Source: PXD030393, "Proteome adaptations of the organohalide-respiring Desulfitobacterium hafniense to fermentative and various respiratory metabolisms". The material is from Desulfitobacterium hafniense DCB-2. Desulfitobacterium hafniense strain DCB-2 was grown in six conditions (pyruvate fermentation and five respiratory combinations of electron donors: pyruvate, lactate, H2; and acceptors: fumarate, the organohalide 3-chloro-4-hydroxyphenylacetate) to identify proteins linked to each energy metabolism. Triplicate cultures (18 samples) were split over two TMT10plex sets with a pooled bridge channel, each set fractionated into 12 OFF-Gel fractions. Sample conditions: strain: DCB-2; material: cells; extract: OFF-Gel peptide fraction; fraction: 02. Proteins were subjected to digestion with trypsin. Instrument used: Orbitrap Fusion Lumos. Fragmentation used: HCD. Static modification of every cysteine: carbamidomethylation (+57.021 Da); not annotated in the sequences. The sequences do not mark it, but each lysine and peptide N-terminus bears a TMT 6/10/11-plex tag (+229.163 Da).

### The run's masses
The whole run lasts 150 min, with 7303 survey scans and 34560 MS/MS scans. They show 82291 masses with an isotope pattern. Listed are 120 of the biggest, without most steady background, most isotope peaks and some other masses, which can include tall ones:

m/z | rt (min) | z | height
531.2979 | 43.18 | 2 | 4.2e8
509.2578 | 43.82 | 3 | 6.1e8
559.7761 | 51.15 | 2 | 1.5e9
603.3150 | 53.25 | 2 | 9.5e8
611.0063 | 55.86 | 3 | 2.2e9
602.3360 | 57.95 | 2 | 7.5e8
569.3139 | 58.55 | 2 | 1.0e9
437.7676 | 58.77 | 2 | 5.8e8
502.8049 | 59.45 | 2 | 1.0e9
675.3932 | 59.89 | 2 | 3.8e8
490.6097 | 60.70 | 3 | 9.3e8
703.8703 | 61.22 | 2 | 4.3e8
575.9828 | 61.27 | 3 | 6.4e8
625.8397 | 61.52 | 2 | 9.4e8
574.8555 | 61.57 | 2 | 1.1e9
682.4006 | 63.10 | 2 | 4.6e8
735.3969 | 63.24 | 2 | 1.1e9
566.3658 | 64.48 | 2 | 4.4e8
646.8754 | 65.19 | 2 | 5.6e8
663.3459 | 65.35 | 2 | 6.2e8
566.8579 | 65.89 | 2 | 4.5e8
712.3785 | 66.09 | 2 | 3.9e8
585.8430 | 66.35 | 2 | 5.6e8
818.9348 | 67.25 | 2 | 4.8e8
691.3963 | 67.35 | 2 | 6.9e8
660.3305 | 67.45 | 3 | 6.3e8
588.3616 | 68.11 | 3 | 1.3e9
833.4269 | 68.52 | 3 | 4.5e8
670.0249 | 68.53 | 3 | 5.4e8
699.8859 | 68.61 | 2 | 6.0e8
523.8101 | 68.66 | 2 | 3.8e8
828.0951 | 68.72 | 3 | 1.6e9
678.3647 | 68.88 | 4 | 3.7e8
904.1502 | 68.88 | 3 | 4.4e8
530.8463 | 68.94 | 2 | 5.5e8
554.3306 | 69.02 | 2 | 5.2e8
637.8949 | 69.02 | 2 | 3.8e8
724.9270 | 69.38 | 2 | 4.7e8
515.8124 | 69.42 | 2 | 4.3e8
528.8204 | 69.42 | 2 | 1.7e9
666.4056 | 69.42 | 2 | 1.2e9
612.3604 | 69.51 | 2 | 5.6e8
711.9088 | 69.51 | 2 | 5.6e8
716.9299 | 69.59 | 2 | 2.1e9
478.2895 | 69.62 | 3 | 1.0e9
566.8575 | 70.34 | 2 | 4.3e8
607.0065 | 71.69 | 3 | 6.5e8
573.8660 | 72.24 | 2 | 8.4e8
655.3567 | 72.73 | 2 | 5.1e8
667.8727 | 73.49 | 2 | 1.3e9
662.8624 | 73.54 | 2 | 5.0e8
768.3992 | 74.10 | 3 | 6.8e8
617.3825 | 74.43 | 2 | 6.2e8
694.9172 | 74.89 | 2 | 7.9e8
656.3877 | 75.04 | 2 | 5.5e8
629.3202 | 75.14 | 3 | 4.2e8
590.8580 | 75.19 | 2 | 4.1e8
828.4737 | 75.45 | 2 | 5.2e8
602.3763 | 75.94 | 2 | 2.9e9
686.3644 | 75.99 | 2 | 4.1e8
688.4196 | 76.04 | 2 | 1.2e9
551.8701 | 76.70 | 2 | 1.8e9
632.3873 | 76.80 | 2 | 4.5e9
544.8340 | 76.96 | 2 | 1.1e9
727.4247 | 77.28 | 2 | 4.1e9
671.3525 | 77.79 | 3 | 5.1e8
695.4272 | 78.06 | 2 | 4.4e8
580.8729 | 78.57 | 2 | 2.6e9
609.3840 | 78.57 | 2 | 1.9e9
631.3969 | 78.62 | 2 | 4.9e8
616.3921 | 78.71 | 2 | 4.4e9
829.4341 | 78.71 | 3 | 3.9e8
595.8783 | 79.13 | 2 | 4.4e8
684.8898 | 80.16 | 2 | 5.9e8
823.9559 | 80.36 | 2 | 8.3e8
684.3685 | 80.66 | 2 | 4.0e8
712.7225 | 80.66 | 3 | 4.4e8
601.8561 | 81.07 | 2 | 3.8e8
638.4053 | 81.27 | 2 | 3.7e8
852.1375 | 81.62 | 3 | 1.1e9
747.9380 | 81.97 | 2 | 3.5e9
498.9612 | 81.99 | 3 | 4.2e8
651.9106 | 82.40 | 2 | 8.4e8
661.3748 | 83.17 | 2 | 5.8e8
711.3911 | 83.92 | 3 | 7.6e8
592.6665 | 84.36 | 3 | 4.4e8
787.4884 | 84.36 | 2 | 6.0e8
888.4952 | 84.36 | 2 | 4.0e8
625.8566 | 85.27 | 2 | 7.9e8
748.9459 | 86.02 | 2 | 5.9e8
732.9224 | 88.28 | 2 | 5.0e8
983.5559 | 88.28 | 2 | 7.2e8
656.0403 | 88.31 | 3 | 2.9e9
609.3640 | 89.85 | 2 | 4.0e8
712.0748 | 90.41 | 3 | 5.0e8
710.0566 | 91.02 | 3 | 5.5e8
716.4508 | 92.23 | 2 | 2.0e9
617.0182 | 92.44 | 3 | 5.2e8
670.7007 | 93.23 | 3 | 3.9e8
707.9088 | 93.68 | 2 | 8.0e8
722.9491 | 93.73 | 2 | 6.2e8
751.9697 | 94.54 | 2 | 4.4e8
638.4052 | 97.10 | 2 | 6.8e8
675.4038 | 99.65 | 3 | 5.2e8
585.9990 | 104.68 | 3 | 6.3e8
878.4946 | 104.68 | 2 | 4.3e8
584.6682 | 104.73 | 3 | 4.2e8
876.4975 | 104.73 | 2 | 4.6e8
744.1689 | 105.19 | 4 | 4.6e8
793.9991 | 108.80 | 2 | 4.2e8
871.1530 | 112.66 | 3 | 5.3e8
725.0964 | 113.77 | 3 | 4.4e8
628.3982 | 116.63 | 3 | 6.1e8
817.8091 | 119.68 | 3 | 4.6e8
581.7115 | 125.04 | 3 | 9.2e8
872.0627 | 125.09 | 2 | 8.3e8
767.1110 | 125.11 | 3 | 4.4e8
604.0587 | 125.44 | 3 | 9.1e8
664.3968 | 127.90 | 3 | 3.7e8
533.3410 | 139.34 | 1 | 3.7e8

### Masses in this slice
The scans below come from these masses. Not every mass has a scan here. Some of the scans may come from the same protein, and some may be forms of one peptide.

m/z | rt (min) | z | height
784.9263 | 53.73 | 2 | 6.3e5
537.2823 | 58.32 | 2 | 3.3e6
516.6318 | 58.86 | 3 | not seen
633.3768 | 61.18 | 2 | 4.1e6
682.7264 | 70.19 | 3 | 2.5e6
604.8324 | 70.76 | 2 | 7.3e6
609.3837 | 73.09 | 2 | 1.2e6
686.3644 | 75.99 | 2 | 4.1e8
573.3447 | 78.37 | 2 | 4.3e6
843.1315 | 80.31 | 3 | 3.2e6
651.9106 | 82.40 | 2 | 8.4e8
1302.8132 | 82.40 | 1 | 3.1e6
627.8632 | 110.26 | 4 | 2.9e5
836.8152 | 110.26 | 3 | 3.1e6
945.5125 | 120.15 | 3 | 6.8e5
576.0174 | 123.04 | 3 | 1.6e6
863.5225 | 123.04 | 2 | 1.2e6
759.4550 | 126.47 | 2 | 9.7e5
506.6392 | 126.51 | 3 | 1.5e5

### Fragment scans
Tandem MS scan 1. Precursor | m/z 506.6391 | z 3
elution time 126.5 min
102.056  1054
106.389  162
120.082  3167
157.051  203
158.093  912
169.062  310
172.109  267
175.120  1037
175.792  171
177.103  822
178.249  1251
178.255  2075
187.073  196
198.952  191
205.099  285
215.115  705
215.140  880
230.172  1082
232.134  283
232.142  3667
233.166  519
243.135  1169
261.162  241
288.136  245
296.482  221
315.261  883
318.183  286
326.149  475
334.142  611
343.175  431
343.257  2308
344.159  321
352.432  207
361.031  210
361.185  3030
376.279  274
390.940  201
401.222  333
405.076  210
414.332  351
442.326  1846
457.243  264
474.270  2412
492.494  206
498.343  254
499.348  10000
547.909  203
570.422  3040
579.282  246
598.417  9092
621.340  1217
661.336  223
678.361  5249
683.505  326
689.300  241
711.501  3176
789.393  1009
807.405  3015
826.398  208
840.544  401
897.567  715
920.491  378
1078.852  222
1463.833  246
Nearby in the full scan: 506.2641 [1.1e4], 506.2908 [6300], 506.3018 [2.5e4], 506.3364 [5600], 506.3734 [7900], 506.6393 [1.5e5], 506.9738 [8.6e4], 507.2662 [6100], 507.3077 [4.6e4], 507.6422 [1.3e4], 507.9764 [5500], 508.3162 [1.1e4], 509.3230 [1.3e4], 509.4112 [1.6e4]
Peptide call: LVGVLEGFLEGR
Conf.: high, 99%
Runners-up: none found
From: aminodeoxychorismate synthase (Dhaf_4443, B8FVP6)
Fragment ions: 102.056: imm E, 120.082: imm F, 158.093: y1-NH3, 169.062: EG-H2O internal, 175.120: y1, 177.103: GF-CO internal, 187.073: EG internal, 205.099: GF internal, 215.115: y2-NH3, 215.140: LE-CO internal, 230.172: intact tag, 232.142: y2, 233.166: FL-CO internal, 243.135: LE internal, 261.162: FL internal, 315.261: a1, 318.183: GFL internal, 334.142: EGF internal, 343.175: y3-H2O, 343.257: b1, 344.159: y3-NH3, 361.185: y3, 414.332: a2, 442.326: b2, 457.243: y4-NH3, 474.270: y4, 499.348: b3, 570.422: a4, 598.417: b4, 621.340: y5, 661.336: y6-NH3, 678.361: y6, 683.505: a5, 711.501: b5, 789.393: y7-H2O, 807.405: y7, 840.544: b6, 897.567: b7, 920.491: y8

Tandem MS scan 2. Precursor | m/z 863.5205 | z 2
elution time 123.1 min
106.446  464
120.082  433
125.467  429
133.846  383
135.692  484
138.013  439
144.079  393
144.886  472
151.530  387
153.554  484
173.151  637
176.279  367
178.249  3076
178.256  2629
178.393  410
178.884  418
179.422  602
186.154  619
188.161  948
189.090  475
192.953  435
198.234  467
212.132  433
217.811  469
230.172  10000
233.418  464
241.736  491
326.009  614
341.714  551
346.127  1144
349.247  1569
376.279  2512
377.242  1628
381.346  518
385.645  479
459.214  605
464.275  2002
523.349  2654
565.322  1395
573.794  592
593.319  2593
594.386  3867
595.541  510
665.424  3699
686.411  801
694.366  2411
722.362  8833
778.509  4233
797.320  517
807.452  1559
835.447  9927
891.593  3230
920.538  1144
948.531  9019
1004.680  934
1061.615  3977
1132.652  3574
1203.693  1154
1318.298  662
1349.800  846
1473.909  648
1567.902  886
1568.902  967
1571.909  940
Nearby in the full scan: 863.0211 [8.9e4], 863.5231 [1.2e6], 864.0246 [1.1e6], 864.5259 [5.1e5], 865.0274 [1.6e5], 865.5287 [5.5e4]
Peptide call: FSEELILAAFK
Conf.: high, 99%
Runners-up: none found
From: Primosome, DnaD subunit (Dhaf_2786, B8FX91)
Fragment ions: 120.082: imm F, 230.172: intact tag, 346.127: SEE internal, 349.247: a1, 376.279: y1, 377.242: b1, 459.214: SEEL internal, 464.275: b2, 523.349: y2, 565.322: a3, 593.319: b3, 594.386: y3, 665.424: y4, 694.366: a4, 722.362: b4, 778.509: y5, 807.452: a5, 835.447: b5, 891.593: y6, 920.538: a6, 948.531: b6, 1004.680: y7, 1061.615: b7, 1132.652: b8, 1203.693: b9, 1349.800: y10

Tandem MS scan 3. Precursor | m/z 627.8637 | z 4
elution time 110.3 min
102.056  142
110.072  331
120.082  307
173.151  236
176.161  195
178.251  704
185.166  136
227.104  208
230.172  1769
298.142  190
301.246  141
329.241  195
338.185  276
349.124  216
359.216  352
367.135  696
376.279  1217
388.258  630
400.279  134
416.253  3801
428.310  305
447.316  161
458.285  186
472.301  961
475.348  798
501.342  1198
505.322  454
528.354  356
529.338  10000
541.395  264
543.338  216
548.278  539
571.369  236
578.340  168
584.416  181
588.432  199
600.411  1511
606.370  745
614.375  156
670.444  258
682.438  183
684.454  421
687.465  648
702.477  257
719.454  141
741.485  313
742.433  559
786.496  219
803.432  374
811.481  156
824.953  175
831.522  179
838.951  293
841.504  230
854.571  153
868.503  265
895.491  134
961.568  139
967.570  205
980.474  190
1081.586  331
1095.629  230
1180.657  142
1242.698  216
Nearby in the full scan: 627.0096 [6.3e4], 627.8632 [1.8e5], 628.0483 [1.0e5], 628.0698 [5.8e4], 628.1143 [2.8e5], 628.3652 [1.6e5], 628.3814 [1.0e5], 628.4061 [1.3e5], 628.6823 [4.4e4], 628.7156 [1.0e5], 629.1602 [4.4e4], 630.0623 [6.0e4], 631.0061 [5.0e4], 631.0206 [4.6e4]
Peptide call: ELPLEGVQFHPEAILTEK
Conf.: high, 99%
Runners-up: none found
From: aminodeoxychorismate synthase (Dhaf_4443, B8FVP6)
Fragment ions: 102.056: imm E, 110.072: imm H, 120.082: imm F, 230.172: intact tag, 359.216: b1, 376.279: y1, 472.301: b2, 505.322: y2, 606.370: y3, 682.438: b4, 719.454: y4, 803.432: b12++, 811.481: b5, 838.951: b13++, 868.503: b6, 895.491: b14++, 967.570: b7, 1095.629: b8, 1242.698: b9

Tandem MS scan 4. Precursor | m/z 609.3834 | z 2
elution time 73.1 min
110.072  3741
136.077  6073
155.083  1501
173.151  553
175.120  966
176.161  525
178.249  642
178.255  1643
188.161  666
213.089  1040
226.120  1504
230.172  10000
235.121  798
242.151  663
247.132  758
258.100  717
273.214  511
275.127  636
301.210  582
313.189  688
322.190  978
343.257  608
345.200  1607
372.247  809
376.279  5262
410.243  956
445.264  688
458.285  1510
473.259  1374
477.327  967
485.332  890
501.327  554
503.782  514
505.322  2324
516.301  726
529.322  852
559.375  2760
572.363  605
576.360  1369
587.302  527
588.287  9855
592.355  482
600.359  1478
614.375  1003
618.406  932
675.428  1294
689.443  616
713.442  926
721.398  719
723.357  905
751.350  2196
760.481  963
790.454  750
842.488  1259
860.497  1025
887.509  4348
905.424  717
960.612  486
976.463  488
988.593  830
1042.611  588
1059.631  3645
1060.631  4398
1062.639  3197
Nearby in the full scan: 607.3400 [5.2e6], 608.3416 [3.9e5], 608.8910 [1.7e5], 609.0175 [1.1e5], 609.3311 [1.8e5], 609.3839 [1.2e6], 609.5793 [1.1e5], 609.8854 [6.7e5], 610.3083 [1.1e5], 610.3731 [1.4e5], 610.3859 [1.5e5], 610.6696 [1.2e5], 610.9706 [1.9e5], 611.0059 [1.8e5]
Peptide call: LAADLEK
Conf.: medium, 65%
Runners-up: none found
From: Ferredoxin (Dhaf_3879, B8FSA7), if the peptide is right
Fragment ions: 230.172: intact tag, 343.257: b1, 376.279: y1, 485.332: b3, 505.322: y2, 572.363: a4, 600.359: b4, 618.406: y3, 713.442: b5, 842.488: b6

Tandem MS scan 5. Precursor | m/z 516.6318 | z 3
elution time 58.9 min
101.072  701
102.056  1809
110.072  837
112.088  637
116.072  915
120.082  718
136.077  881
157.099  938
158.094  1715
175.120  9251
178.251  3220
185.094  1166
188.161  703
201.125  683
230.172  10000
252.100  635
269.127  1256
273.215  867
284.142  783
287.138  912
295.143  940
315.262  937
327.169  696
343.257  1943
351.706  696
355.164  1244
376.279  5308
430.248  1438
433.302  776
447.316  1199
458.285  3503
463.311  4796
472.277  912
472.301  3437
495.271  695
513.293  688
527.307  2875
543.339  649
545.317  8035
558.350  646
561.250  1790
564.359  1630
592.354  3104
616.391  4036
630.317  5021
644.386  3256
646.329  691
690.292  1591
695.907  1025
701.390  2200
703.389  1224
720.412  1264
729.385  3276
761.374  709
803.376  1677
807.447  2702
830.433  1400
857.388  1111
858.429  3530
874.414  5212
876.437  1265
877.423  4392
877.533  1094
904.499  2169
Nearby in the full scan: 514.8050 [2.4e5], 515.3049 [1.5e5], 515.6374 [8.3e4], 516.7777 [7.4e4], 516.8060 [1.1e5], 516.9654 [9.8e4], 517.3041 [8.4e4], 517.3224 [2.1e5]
Peptide call: no peptide assigned

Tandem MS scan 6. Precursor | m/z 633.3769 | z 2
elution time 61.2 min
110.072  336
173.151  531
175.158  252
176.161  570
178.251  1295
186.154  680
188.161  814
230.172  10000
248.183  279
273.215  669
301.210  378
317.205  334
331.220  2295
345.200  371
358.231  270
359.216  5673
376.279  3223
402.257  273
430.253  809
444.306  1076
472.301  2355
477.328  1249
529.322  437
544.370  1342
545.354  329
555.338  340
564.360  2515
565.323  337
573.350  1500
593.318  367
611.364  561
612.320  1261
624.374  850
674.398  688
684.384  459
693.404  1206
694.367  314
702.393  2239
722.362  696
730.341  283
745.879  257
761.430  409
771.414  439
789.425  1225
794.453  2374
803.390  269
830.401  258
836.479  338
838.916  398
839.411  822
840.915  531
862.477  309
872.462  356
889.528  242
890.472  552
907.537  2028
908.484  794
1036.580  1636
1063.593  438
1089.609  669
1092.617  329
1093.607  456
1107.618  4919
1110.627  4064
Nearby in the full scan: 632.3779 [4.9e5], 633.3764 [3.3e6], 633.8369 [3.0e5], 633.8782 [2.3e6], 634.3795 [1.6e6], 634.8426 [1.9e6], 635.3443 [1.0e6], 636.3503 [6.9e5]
Peptide call: ELTESTK
Conf.: high, 99%
Runners-up: none found
From: aminodeoxychorismate synthase (Dhaf_4443, B8FVP6)
Fragment ions: 230.172: intact tag, 331.220: a1, 359.216: b1, 376.279: y1, 444.306: a2, 472.301: b2, 477.328: y2, 545.354: a3, 555.338: b3-H2O, 564.360: y3, 573.350: b3, 624.374: p-H2O++, 674.398: a4, 684.384: b4-H2O, 693.404: y4, 702.393: b4, 761.430: a5, 771.414: b5-H2O, 789.425: b5, 794.453: y5, 862.477: a6, 872.462: b6-H2O, 889.528: y6-H2O, 890.472: b6, 907.537: y6

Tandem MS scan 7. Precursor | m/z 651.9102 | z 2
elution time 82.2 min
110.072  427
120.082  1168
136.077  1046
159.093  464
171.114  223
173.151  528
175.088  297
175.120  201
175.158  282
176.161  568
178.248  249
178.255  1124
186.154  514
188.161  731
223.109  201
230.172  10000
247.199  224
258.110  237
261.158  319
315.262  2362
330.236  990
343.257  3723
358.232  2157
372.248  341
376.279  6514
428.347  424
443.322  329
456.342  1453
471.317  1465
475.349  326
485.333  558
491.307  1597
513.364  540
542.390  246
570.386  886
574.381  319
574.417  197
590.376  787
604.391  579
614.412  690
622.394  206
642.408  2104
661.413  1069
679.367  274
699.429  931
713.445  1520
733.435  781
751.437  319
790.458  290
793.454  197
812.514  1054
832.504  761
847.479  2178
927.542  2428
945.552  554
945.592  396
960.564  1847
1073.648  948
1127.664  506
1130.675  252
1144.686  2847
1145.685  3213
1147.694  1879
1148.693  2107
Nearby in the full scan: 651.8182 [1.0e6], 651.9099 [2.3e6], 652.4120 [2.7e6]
Peptide call: LIGEAVDK
Conf.: high, 99%
Runners-up: none found
From: Ferredoxin (Dhaf_3879, B8FSA7)
Fragment ions: 171.114: IG internal, 230.172: intact tag, 258.110: GEA internal, 315.262: a1, 343.257: b1, 376.279: y1, 428.347: a2, 456.342: b2, 491.307: y2, 513.364: b3, 590.376: y3, 614.412: a4, 642.408: b4, 661.413: y4, 713.445: b5, 790.458: y5, 812.514: b6, 847.479: y6, 927.542: b7, 960.564: y7

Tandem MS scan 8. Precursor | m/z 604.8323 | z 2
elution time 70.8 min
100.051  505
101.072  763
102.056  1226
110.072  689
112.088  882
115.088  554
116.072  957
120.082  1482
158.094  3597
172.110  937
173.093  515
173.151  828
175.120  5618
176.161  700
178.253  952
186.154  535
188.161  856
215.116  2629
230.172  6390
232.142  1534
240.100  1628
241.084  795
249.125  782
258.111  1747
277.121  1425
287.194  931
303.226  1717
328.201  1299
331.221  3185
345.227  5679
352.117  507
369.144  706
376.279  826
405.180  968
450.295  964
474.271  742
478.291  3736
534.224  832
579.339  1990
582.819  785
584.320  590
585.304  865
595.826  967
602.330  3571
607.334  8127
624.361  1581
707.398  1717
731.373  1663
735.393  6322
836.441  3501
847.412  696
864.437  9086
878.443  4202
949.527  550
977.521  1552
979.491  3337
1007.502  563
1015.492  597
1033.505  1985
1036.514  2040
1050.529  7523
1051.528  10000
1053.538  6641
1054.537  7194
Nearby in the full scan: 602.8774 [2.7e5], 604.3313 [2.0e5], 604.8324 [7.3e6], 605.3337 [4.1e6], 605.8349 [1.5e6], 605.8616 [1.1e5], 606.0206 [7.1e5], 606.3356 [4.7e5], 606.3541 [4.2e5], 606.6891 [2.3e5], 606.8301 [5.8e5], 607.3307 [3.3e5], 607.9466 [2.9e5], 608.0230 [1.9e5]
Peptide call: TFEQELGR
Conf.: high, 99%
Runners-up: none found
From: Primosome, DnaD subunit (Dhaf_2786, B8FX91)
Fragment ions: 101.072: imm Q, 102.056: imm E, 112.088: imm R-NH3, 120.082: imm F, 158.094: y1-NH3, 175.120: y1, 215.116: y2-NH3, 230.172: intact tag, 232.142: y2, 240.100: EQ-H2O internal, 249.125: FE-CO internal, 258.111: EQ internal, 277.121: FE internal, 303.226: a1, 328.201: y3-NH3, 331.221: b1, 345.227: y3, 405.180: FEQ internal, 450.295: a2, 474.271: y4, 478.291: b2, 534.224: FEQE internal, 579.339: a3, 584.320: y5-H2O, 585.304: y5-NH3, 595.826: p-H2O++, 602.330: y5, 607.334: b3, 707.398: a4, 731.373: y6, 735.393: b4, 836.441: a5, 847.412: b5-NH3, 864.437: b5, 878.443: y7, 949.527: a6, 977.521: b6

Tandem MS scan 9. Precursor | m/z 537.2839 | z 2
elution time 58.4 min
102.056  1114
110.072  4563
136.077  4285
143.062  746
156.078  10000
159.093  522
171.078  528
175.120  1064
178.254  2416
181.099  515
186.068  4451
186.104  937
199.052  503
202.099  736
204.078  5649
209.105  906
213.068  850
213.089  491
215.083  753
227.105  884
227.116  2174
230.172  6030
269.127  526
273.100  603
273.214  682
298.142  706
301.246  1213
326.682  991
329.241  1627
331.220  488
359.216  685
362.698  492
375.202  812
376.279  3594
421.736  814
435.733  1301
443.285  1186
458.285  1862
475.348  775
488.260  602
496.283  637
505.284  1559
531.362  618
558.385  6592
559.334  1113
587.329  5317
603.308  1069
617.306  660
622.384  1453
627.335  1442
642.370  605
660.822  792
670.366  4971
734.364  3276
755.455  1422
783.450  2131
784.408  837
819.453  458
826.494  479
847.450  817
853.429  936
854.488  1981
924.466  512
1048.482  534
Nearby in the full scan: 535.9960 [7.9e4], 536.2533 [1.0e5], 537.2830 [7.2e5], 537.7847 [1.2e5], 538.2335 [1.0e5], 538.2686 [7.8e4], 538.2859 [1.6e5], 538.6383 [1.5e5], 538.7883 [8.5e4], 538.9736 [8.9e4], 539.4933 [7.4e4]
Peptide call: VEEM(ox)IAH
Conf.: high, 99%
Runners-up: none found
From: Primosome, DnaD subunit (Dhaf_2786, B8FX91)
Fragment ions: 102.056: imm E, 110.072: imm H, 156.078: y1, 209.105: y2-H2O, 227.116: y2, 230.172: intact tag, 301.246: a1, 329.241: b1, 458.285: b2, 505.284: p-CH4SO++, 559.334: a3, 587.329: b3, 670.366: b4-CH4SO, 734.364: b4, 783.450: b5-CH4SO, 819.453: a5, 847.450: b5, 854.488: b6-CH4SO

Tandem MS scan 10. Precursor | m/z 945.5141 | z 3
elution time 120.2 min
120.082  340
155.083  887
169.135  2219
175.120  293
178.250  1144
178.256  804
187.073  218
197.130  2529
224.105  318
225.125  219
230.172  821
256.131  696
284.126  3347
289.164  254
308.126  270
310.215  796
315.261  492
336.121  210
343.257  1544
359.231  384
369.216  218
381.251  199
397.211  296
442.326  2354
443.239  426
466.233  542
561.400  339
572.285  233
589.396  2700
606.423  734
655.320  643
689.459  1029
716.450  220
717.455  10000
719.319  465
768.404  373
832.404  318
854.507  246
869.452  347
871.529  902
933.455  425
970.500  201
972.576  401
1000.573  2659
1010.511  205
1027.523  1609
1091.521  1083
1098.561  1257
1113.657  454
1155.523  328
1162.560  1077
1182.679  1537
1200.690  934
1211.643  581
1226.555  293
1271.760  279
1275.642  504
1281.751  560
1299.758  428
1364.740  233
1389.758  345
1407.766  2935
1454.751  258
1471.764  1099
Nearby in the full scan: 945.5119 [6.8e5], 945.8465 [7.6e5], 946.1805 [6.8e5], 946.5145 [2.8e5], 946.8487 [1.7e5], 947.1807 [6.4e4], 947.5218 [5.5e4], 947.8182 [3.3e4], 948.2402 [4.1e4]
Peptide call: IVFQPGEISVPVIAGTTIM(ox)EAM(ox)NR
Conf.: high, 99%
Runners-up: none found
From: Ferredoxin (Dhaf_3879, B8FSA7)
Fragment ions: 120.082: imm F, 155.083: PG internal, 169.135: VP-CO internal, 175.120: y1, 187.073: GE internal, 197.130: VP internal, 230.172: intact tag, 284.126: PGE internal, 289.164: y2, 310.215: PVI internal, 315.261: a1, 343.257: b1, 381.251: PVIA internal, 397.211: PGEI internal, 442.326: b2, 443.239: y4-CH4SO, 561.400: a3, 572.285: y5-CH4SO, 589.396: b3, 689.459: a4, 717.455: b4, 719.319: y6-CH4SO, 832.404: y7-CH4SO, 854.507: b6-NH3, 871.529: b6, 933.455: y8-CH4SO, 972.576: a7, 1000.573: b7, 1091.521: y10-CH4SO, 1113.657: b8, 1155.523: y10, 1162.560: y11-CH4SO, 1182.679: b9-H2O, 1200.690: b9, 1226.555: y11, 1271.760: a10, 1275.642: y12-CH4SO, 1281.751: b10-H2O, 1299.758: b10, 1471.764: y14-CH4SO

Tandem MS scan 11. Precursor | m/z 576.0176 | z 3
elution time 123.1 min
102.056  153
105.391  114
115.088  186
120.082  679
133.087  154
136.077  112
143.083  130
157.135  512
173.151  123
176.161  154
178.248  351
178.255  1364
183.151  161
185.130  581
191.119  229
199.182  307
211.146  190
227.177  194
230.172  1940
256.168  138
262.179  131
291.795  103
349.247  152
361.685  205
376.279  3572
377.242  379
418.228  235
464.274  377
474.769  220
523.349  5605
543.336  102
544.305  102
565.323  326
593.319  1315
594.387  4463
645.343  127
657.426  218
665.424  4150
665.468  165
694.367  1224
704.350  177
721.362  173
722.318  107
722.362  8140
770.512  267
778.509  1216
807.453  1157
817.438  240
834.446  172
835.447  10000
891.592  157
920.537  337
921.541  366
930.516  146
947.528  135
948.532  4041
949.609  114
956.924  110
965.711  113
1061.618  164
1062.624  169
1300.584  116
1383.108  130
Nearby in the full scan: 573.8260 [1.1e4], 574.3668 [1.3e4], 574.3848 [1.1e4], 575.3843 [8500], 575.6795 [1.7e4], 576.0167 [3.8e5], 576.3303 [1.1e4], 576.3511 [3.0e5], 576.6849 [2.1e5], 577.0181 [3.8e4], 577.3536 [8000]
Same neutral mass as scan 2, in a different charge state and at about the same time. Recurring here: scan 2's b6, b7, y1, y2, y3, y4, y5 and y6.
Peptide call: FSEELILAAFK
Conf.: high, 99%
Runners-up: none found
From: Primosome, DnaD subunit (Dhaf_2786, B8FX91)
Fragment ions: 102.056: imm E, 115.088: AA-CO internal, 120.082: imm F, 143.083: AA internal, 157.135: LA-CO internal, 185.130: LA internal, 199.182: LI-CO internal, 227.177: LI internal, 230.172: intact tag, 256.168: LAA internal, 262.179: y2++, 349.247: a1, 376.279: y1, 377.242: b1, 464.274: b2, 523.349: y2, 565.323: a3, 593.319: b3, 594.387: y3, 665.424: y4, 694.367: a4, 704.350: b4-H2O, 722.362: b4, 778.509: y5, 807.453: a5, 817.438: b5-H2O, 835.447: b5, 891.592: y6, 920.537: a6, 921.541: a6 M+1, 930.516: b6-H2O, 948.532: b6, 1061.618: b7, 1062.624: b7 M+1

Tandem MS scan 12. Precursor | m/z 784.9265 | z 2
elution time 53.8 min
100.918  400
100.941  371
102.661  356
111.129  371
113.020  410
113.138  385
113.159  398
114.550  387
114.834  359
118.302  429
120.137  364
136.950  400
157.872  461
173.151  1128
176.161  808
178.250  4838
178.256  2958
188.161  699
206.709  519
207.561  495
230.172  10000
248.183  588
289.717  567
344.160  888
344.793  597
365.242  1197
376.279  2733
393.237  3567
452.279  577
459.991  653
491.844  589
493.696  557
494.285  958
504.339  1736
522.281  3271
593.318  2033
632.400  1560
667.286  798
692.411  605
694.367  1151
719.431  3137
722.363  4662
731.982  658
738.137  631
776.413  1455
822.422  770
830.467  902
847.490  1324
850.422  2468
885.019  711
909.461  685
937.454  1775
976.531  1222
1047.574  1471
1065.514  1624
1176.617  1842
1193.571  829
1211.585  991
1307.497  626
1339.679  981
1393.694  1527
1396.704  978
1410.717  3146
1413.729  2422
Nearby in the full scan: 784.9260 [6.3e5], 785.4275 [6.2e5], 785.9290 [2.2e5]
Peptide call: YEAEQSQQK
Conf.: high, 99%
Runners-up: none found
From: Primosome, DnaD subunit (Dhaf_2786, B8FX91)
Fragment ions: 230.172: intact tag, 344.160: QSQ internal, 365.242: a1, 376.279: y1, 393.237: b1, 494.285: a2, 504.339: y2, 522.281: b2, 593.318: b3, 632.400: y3, 694.367: a4, 719.431: y4, 722.363: b4, 776.413: p-NH3++, 822.422: a5, 830.467: y5-NH3, 847.490: y5, 850.422: b5, 909.461: a6, 937.454: b6, 976.531: y6, 1047.574: y7, 1065.514: b7, 1176.617: y8, 1193.571: b8

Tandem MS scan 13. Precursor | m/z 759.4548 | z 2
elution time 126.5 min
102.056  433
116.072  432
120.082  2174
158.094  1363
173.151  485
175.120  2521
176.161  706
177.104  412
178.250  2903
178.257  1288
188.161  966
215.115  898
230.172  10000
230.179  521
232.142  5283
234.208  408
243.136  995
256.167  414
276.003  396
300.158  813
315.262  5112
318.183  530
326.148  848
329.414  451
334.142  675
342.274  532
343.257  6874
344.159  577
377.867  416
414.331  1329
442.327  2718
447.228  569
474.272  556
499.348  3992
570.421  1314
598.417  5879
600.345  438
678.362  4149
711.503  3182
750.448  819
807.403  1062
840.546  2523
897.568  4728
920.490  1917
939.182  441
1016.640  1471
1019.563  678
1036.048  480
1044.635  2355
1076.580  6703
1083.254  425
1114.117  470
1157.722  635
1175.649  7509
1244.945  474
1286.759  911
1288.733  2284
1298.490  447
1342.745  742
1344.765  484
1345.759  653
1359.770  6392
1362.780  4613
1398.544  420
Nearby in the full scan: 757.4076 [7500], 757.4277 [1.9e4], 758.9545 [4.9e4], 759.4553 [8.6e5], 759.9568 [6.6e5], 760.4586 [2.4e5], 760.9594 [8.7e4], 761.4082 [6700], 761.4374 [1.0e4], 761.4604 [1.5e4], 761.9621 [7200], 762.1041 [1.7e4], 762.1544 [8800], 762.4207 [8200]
The same neutral mass as scan 1, in a different charge state and at about the same time. Shared peaks include scan 1's b6, b7, y1, y2, y4, y6, y7 and y8.
Peptide call: LVGVLEGFLEGR
Conf.: high, 99%
Runners-up: none found
From: aminodeoxychorismate synthase (Dhaf_4443, B8FVP6)
Fragment ions: 102.056: imm E, 120.082: imm F, 158.094: y1-NH3, 175.120: y1, 215.115: y2-NH3, 230.172: intact tag, 232.142: y2, 243.136: LE internal, 256.167: VGV internal, 300.158: LEG internal, 315.262: a1, 318.183: GFL internal, 334.142: EGF internal, 343.257: b1, 344.159: y3-NH3, 414.331: a2, 442.327: b2, 447.228: LEGF internal, 474.272: y4, 499.348: b3, 570.421: a4, 598.417: b4, 678.362: y6, 711.503: b5, 750.448: p-H2O++, 807.403: y7, 840.546: b6, 897.568: b7, 920.490: y8, 1016.640: a8, 1019.563: y9, 1044.635: b8, 1076.580: y10, 1157.722: b9, 1175.649: y11, 1286.759: b10

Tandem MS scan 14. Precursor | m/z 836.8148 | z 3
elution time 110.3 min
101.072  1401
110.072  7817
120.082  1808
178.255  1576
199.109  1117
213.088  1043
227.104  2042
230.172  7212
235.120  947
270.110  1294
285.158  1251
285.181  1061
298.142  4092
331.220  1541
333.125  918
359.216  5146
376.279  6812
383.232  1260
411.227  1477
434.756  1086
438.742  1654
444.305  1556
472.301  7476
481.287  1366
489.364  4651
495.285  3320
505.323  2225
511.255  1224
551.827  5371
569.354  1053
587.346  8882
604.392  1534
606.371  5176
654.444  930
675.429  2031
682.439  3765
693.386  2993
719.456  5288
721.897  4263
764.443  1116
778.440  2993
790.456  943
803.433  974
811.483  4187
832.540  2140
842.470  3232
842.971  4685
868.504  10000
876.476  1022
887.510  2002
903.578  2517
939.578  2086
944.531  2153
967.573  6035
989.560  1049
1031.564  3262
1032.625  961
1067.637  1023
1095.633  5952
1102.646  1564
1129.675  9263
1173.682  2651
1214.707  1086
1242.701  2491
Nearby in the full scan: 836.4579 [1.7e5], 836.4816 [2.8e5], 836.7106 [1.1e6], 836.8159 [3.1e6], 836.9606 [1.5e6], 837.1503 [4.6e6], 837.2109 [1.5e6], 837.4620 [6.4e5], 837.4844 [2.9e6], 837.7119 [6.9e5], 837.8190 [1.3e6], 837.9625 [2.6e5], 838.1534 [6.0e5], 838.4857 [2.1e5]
The same neutral mass as scan 3, at another charge and at about the same time. Recurring here: scan 3's b7, b8, b9, b12++, y1, y2, y3 and y4.
Peptide call: ELPLEGVQFHPEAILTEK
Conf.: high, 99%
Runners-up: none found
From: aminodeoxychorismate synthase (Dhaf_4443, B8FVP6)
Fragment ions: 101.072: imm Q, 110.072: imm H, 120.082: imm F, 199.109: PE-CO internal, 227.104: PE internal, 230.172: intact tag, 235.120: HP internal, 285.158: GVQ internal, 298.142: PEA internal, 331.220: a1, 359.216: b1, 376.279: y1, 411.227: PEAI internal, 444.305: a2, 472.301: b2, 505.323: y2, 569.354: b3, 606.371: y3, 654.444: a4, 682.439: b4, 719.456: y4, 803.433: b12++, 811.483: b5, 832.540: y5, 868.504: b6, 903.578: y6, 939.578: a7, 967.573: b7, 1032.625: y7, 1067.637: a8, 1095.633: b8, 1129.675: y8, 1214.707: a9, 1242.701: b9

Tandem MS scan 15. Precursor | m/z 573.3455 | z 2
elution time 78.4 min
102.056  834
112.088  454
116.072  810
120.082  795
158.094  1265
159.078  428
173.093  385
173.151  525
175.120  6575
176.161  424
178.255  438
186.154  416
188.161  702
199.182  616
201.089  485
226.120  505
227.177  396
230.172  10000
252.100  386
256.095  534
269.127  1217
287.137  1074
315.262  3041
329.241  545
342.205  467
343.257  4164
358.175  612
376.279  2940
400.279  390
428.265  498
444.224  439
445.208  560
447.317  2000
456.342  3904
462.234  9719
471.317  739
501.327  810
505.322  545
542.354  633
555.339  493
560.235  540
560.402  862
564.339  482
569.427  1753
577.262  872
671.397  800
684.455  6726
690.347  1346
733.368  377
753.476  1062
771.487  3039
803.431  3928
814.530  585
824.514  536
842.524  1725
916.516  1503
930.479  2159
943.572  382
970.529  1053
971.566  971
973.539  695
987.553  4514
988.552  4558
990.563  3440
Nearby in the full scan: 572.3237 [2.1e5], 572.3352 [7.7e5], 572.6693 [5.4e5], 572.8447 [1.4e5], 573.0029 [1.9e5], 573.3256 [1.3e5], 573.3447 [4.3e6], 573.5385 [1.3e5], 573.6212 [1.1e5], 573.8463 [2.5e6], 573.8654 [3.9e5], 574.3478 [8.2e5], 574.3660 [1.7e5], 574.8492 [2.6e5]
Peptide call: ILIDSAER
Conf.: high, 99%
Runners-up: none found
From: Ferredoxin (Dhaf_3879, B8FSA7)
Fragment ions: 102.056: imm E, 112.088: imm R-NH3, 158.094: y1-NH3, 159.078: SA internal, 173.093: AE-CO internal, 175.120: y1, 199.182: LI-CO internal, 201.089: AE internal, 227.177: LI internal, 230.172: intact tag, 287.137: y2-NH3, 315.262: a1, 342.205: LID internal, 343.257: b1, 358.175: y3-NH3, 444.224: y4-H2O, 445.208: y4-NH3, 456.342: b2, 462.234: y4, 560.235: y5-NH3, 564.339: p-H2O++, 569.427: b3, 577.262: y5, 684.455: b4, 690.347: y6, 753.476: b5-H2O, 771.487: b5, 803.431: y7, 814.530: a6, 824.514: b6-H2O, 842.524: b6, 943.572: a7, 971.566: b7

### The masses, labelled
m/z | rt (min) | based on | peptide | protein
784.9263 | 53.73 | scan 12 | YEAEQSQQK | Primosome, DnaD subunit (B8FX91)
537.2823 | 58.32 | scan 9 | VEEM(ox)IAH | Primosome, DnaD subunit (B8FX91)
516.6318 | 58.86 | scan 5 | unknown | -
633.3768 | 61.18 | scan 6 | ELTESTK | aminodeoxychorismate synthase (B8FVP6)
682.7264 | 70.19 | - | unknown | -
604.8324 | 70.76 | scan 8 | TFEQELGR | Primosome, DnaD subunit (B8FX91)
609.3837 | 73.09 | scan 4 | LAADLEK (uncertain) | Ferredoxin (B8FSA7), if the peptide is right
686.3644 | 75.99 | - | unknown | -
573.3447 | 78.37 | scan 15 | ILIDSAER | Ferredoxin (B8FSA7)
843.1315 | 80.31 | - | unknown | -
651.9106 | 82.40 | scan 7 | LIGEAVDK | Ferredoxin (B8FSA7)
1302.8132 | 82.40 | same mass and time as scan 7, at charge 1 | LIGEAVDK | Ferredoxin (B8FSA7)
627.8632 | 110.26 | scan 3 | ELPLEGVQFHPEAILTEK | aminodeoxychorismate synthase (B8FVP6)
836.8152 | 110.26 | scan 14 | ELPLEGVQFHPEAILTEK | aminodeoxychorismate synthase (B8FVP6)
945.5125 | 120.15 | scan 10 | IVFQPGEISVPVIAGTTIM(ox)EAM(ox)NR | Ferredoxin (B8FSA7)
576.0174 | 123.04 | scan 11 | FSEELILAAFK | Primosome, DnaD subunit (B8FX91)
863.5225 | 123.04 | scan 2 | FSEELILAAFK | Primosome, DnaD subunit (B8FX91)
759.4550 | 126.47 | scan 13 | LVGVLEGFLEGR | aminodeoxychorismate synthase (B8FVP6)
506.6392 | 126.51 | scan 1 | LVGVLEGFLEGR | aminodeoxychorismate synthase (B8FVP6)

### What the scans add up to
- Scans 1, 3, 6, 13 and 14: 3 peptides of aminodeoxychorismate synthase (Dhaf_4443, B8FVP6). These scans cover residues 159-176, 389-400 and 556-562 of its 721 residues.
- Scans 2, 8, 9, 11 and 12: 4 peptides of Primosome, DnaD subunit (Dhaf_2786, B8FX91). These scans cover residues 72-78, 123-131, 153-160 and 178-188 of its 258 residues.
- Scans 7, 10 and 15: 3 peptides of Ferredoxin (Dhaf_3879, B8FSA7). These scans cover residues 6-29, 101-108 and 263-270 of its 616 residues. Scan 4 may belong here too.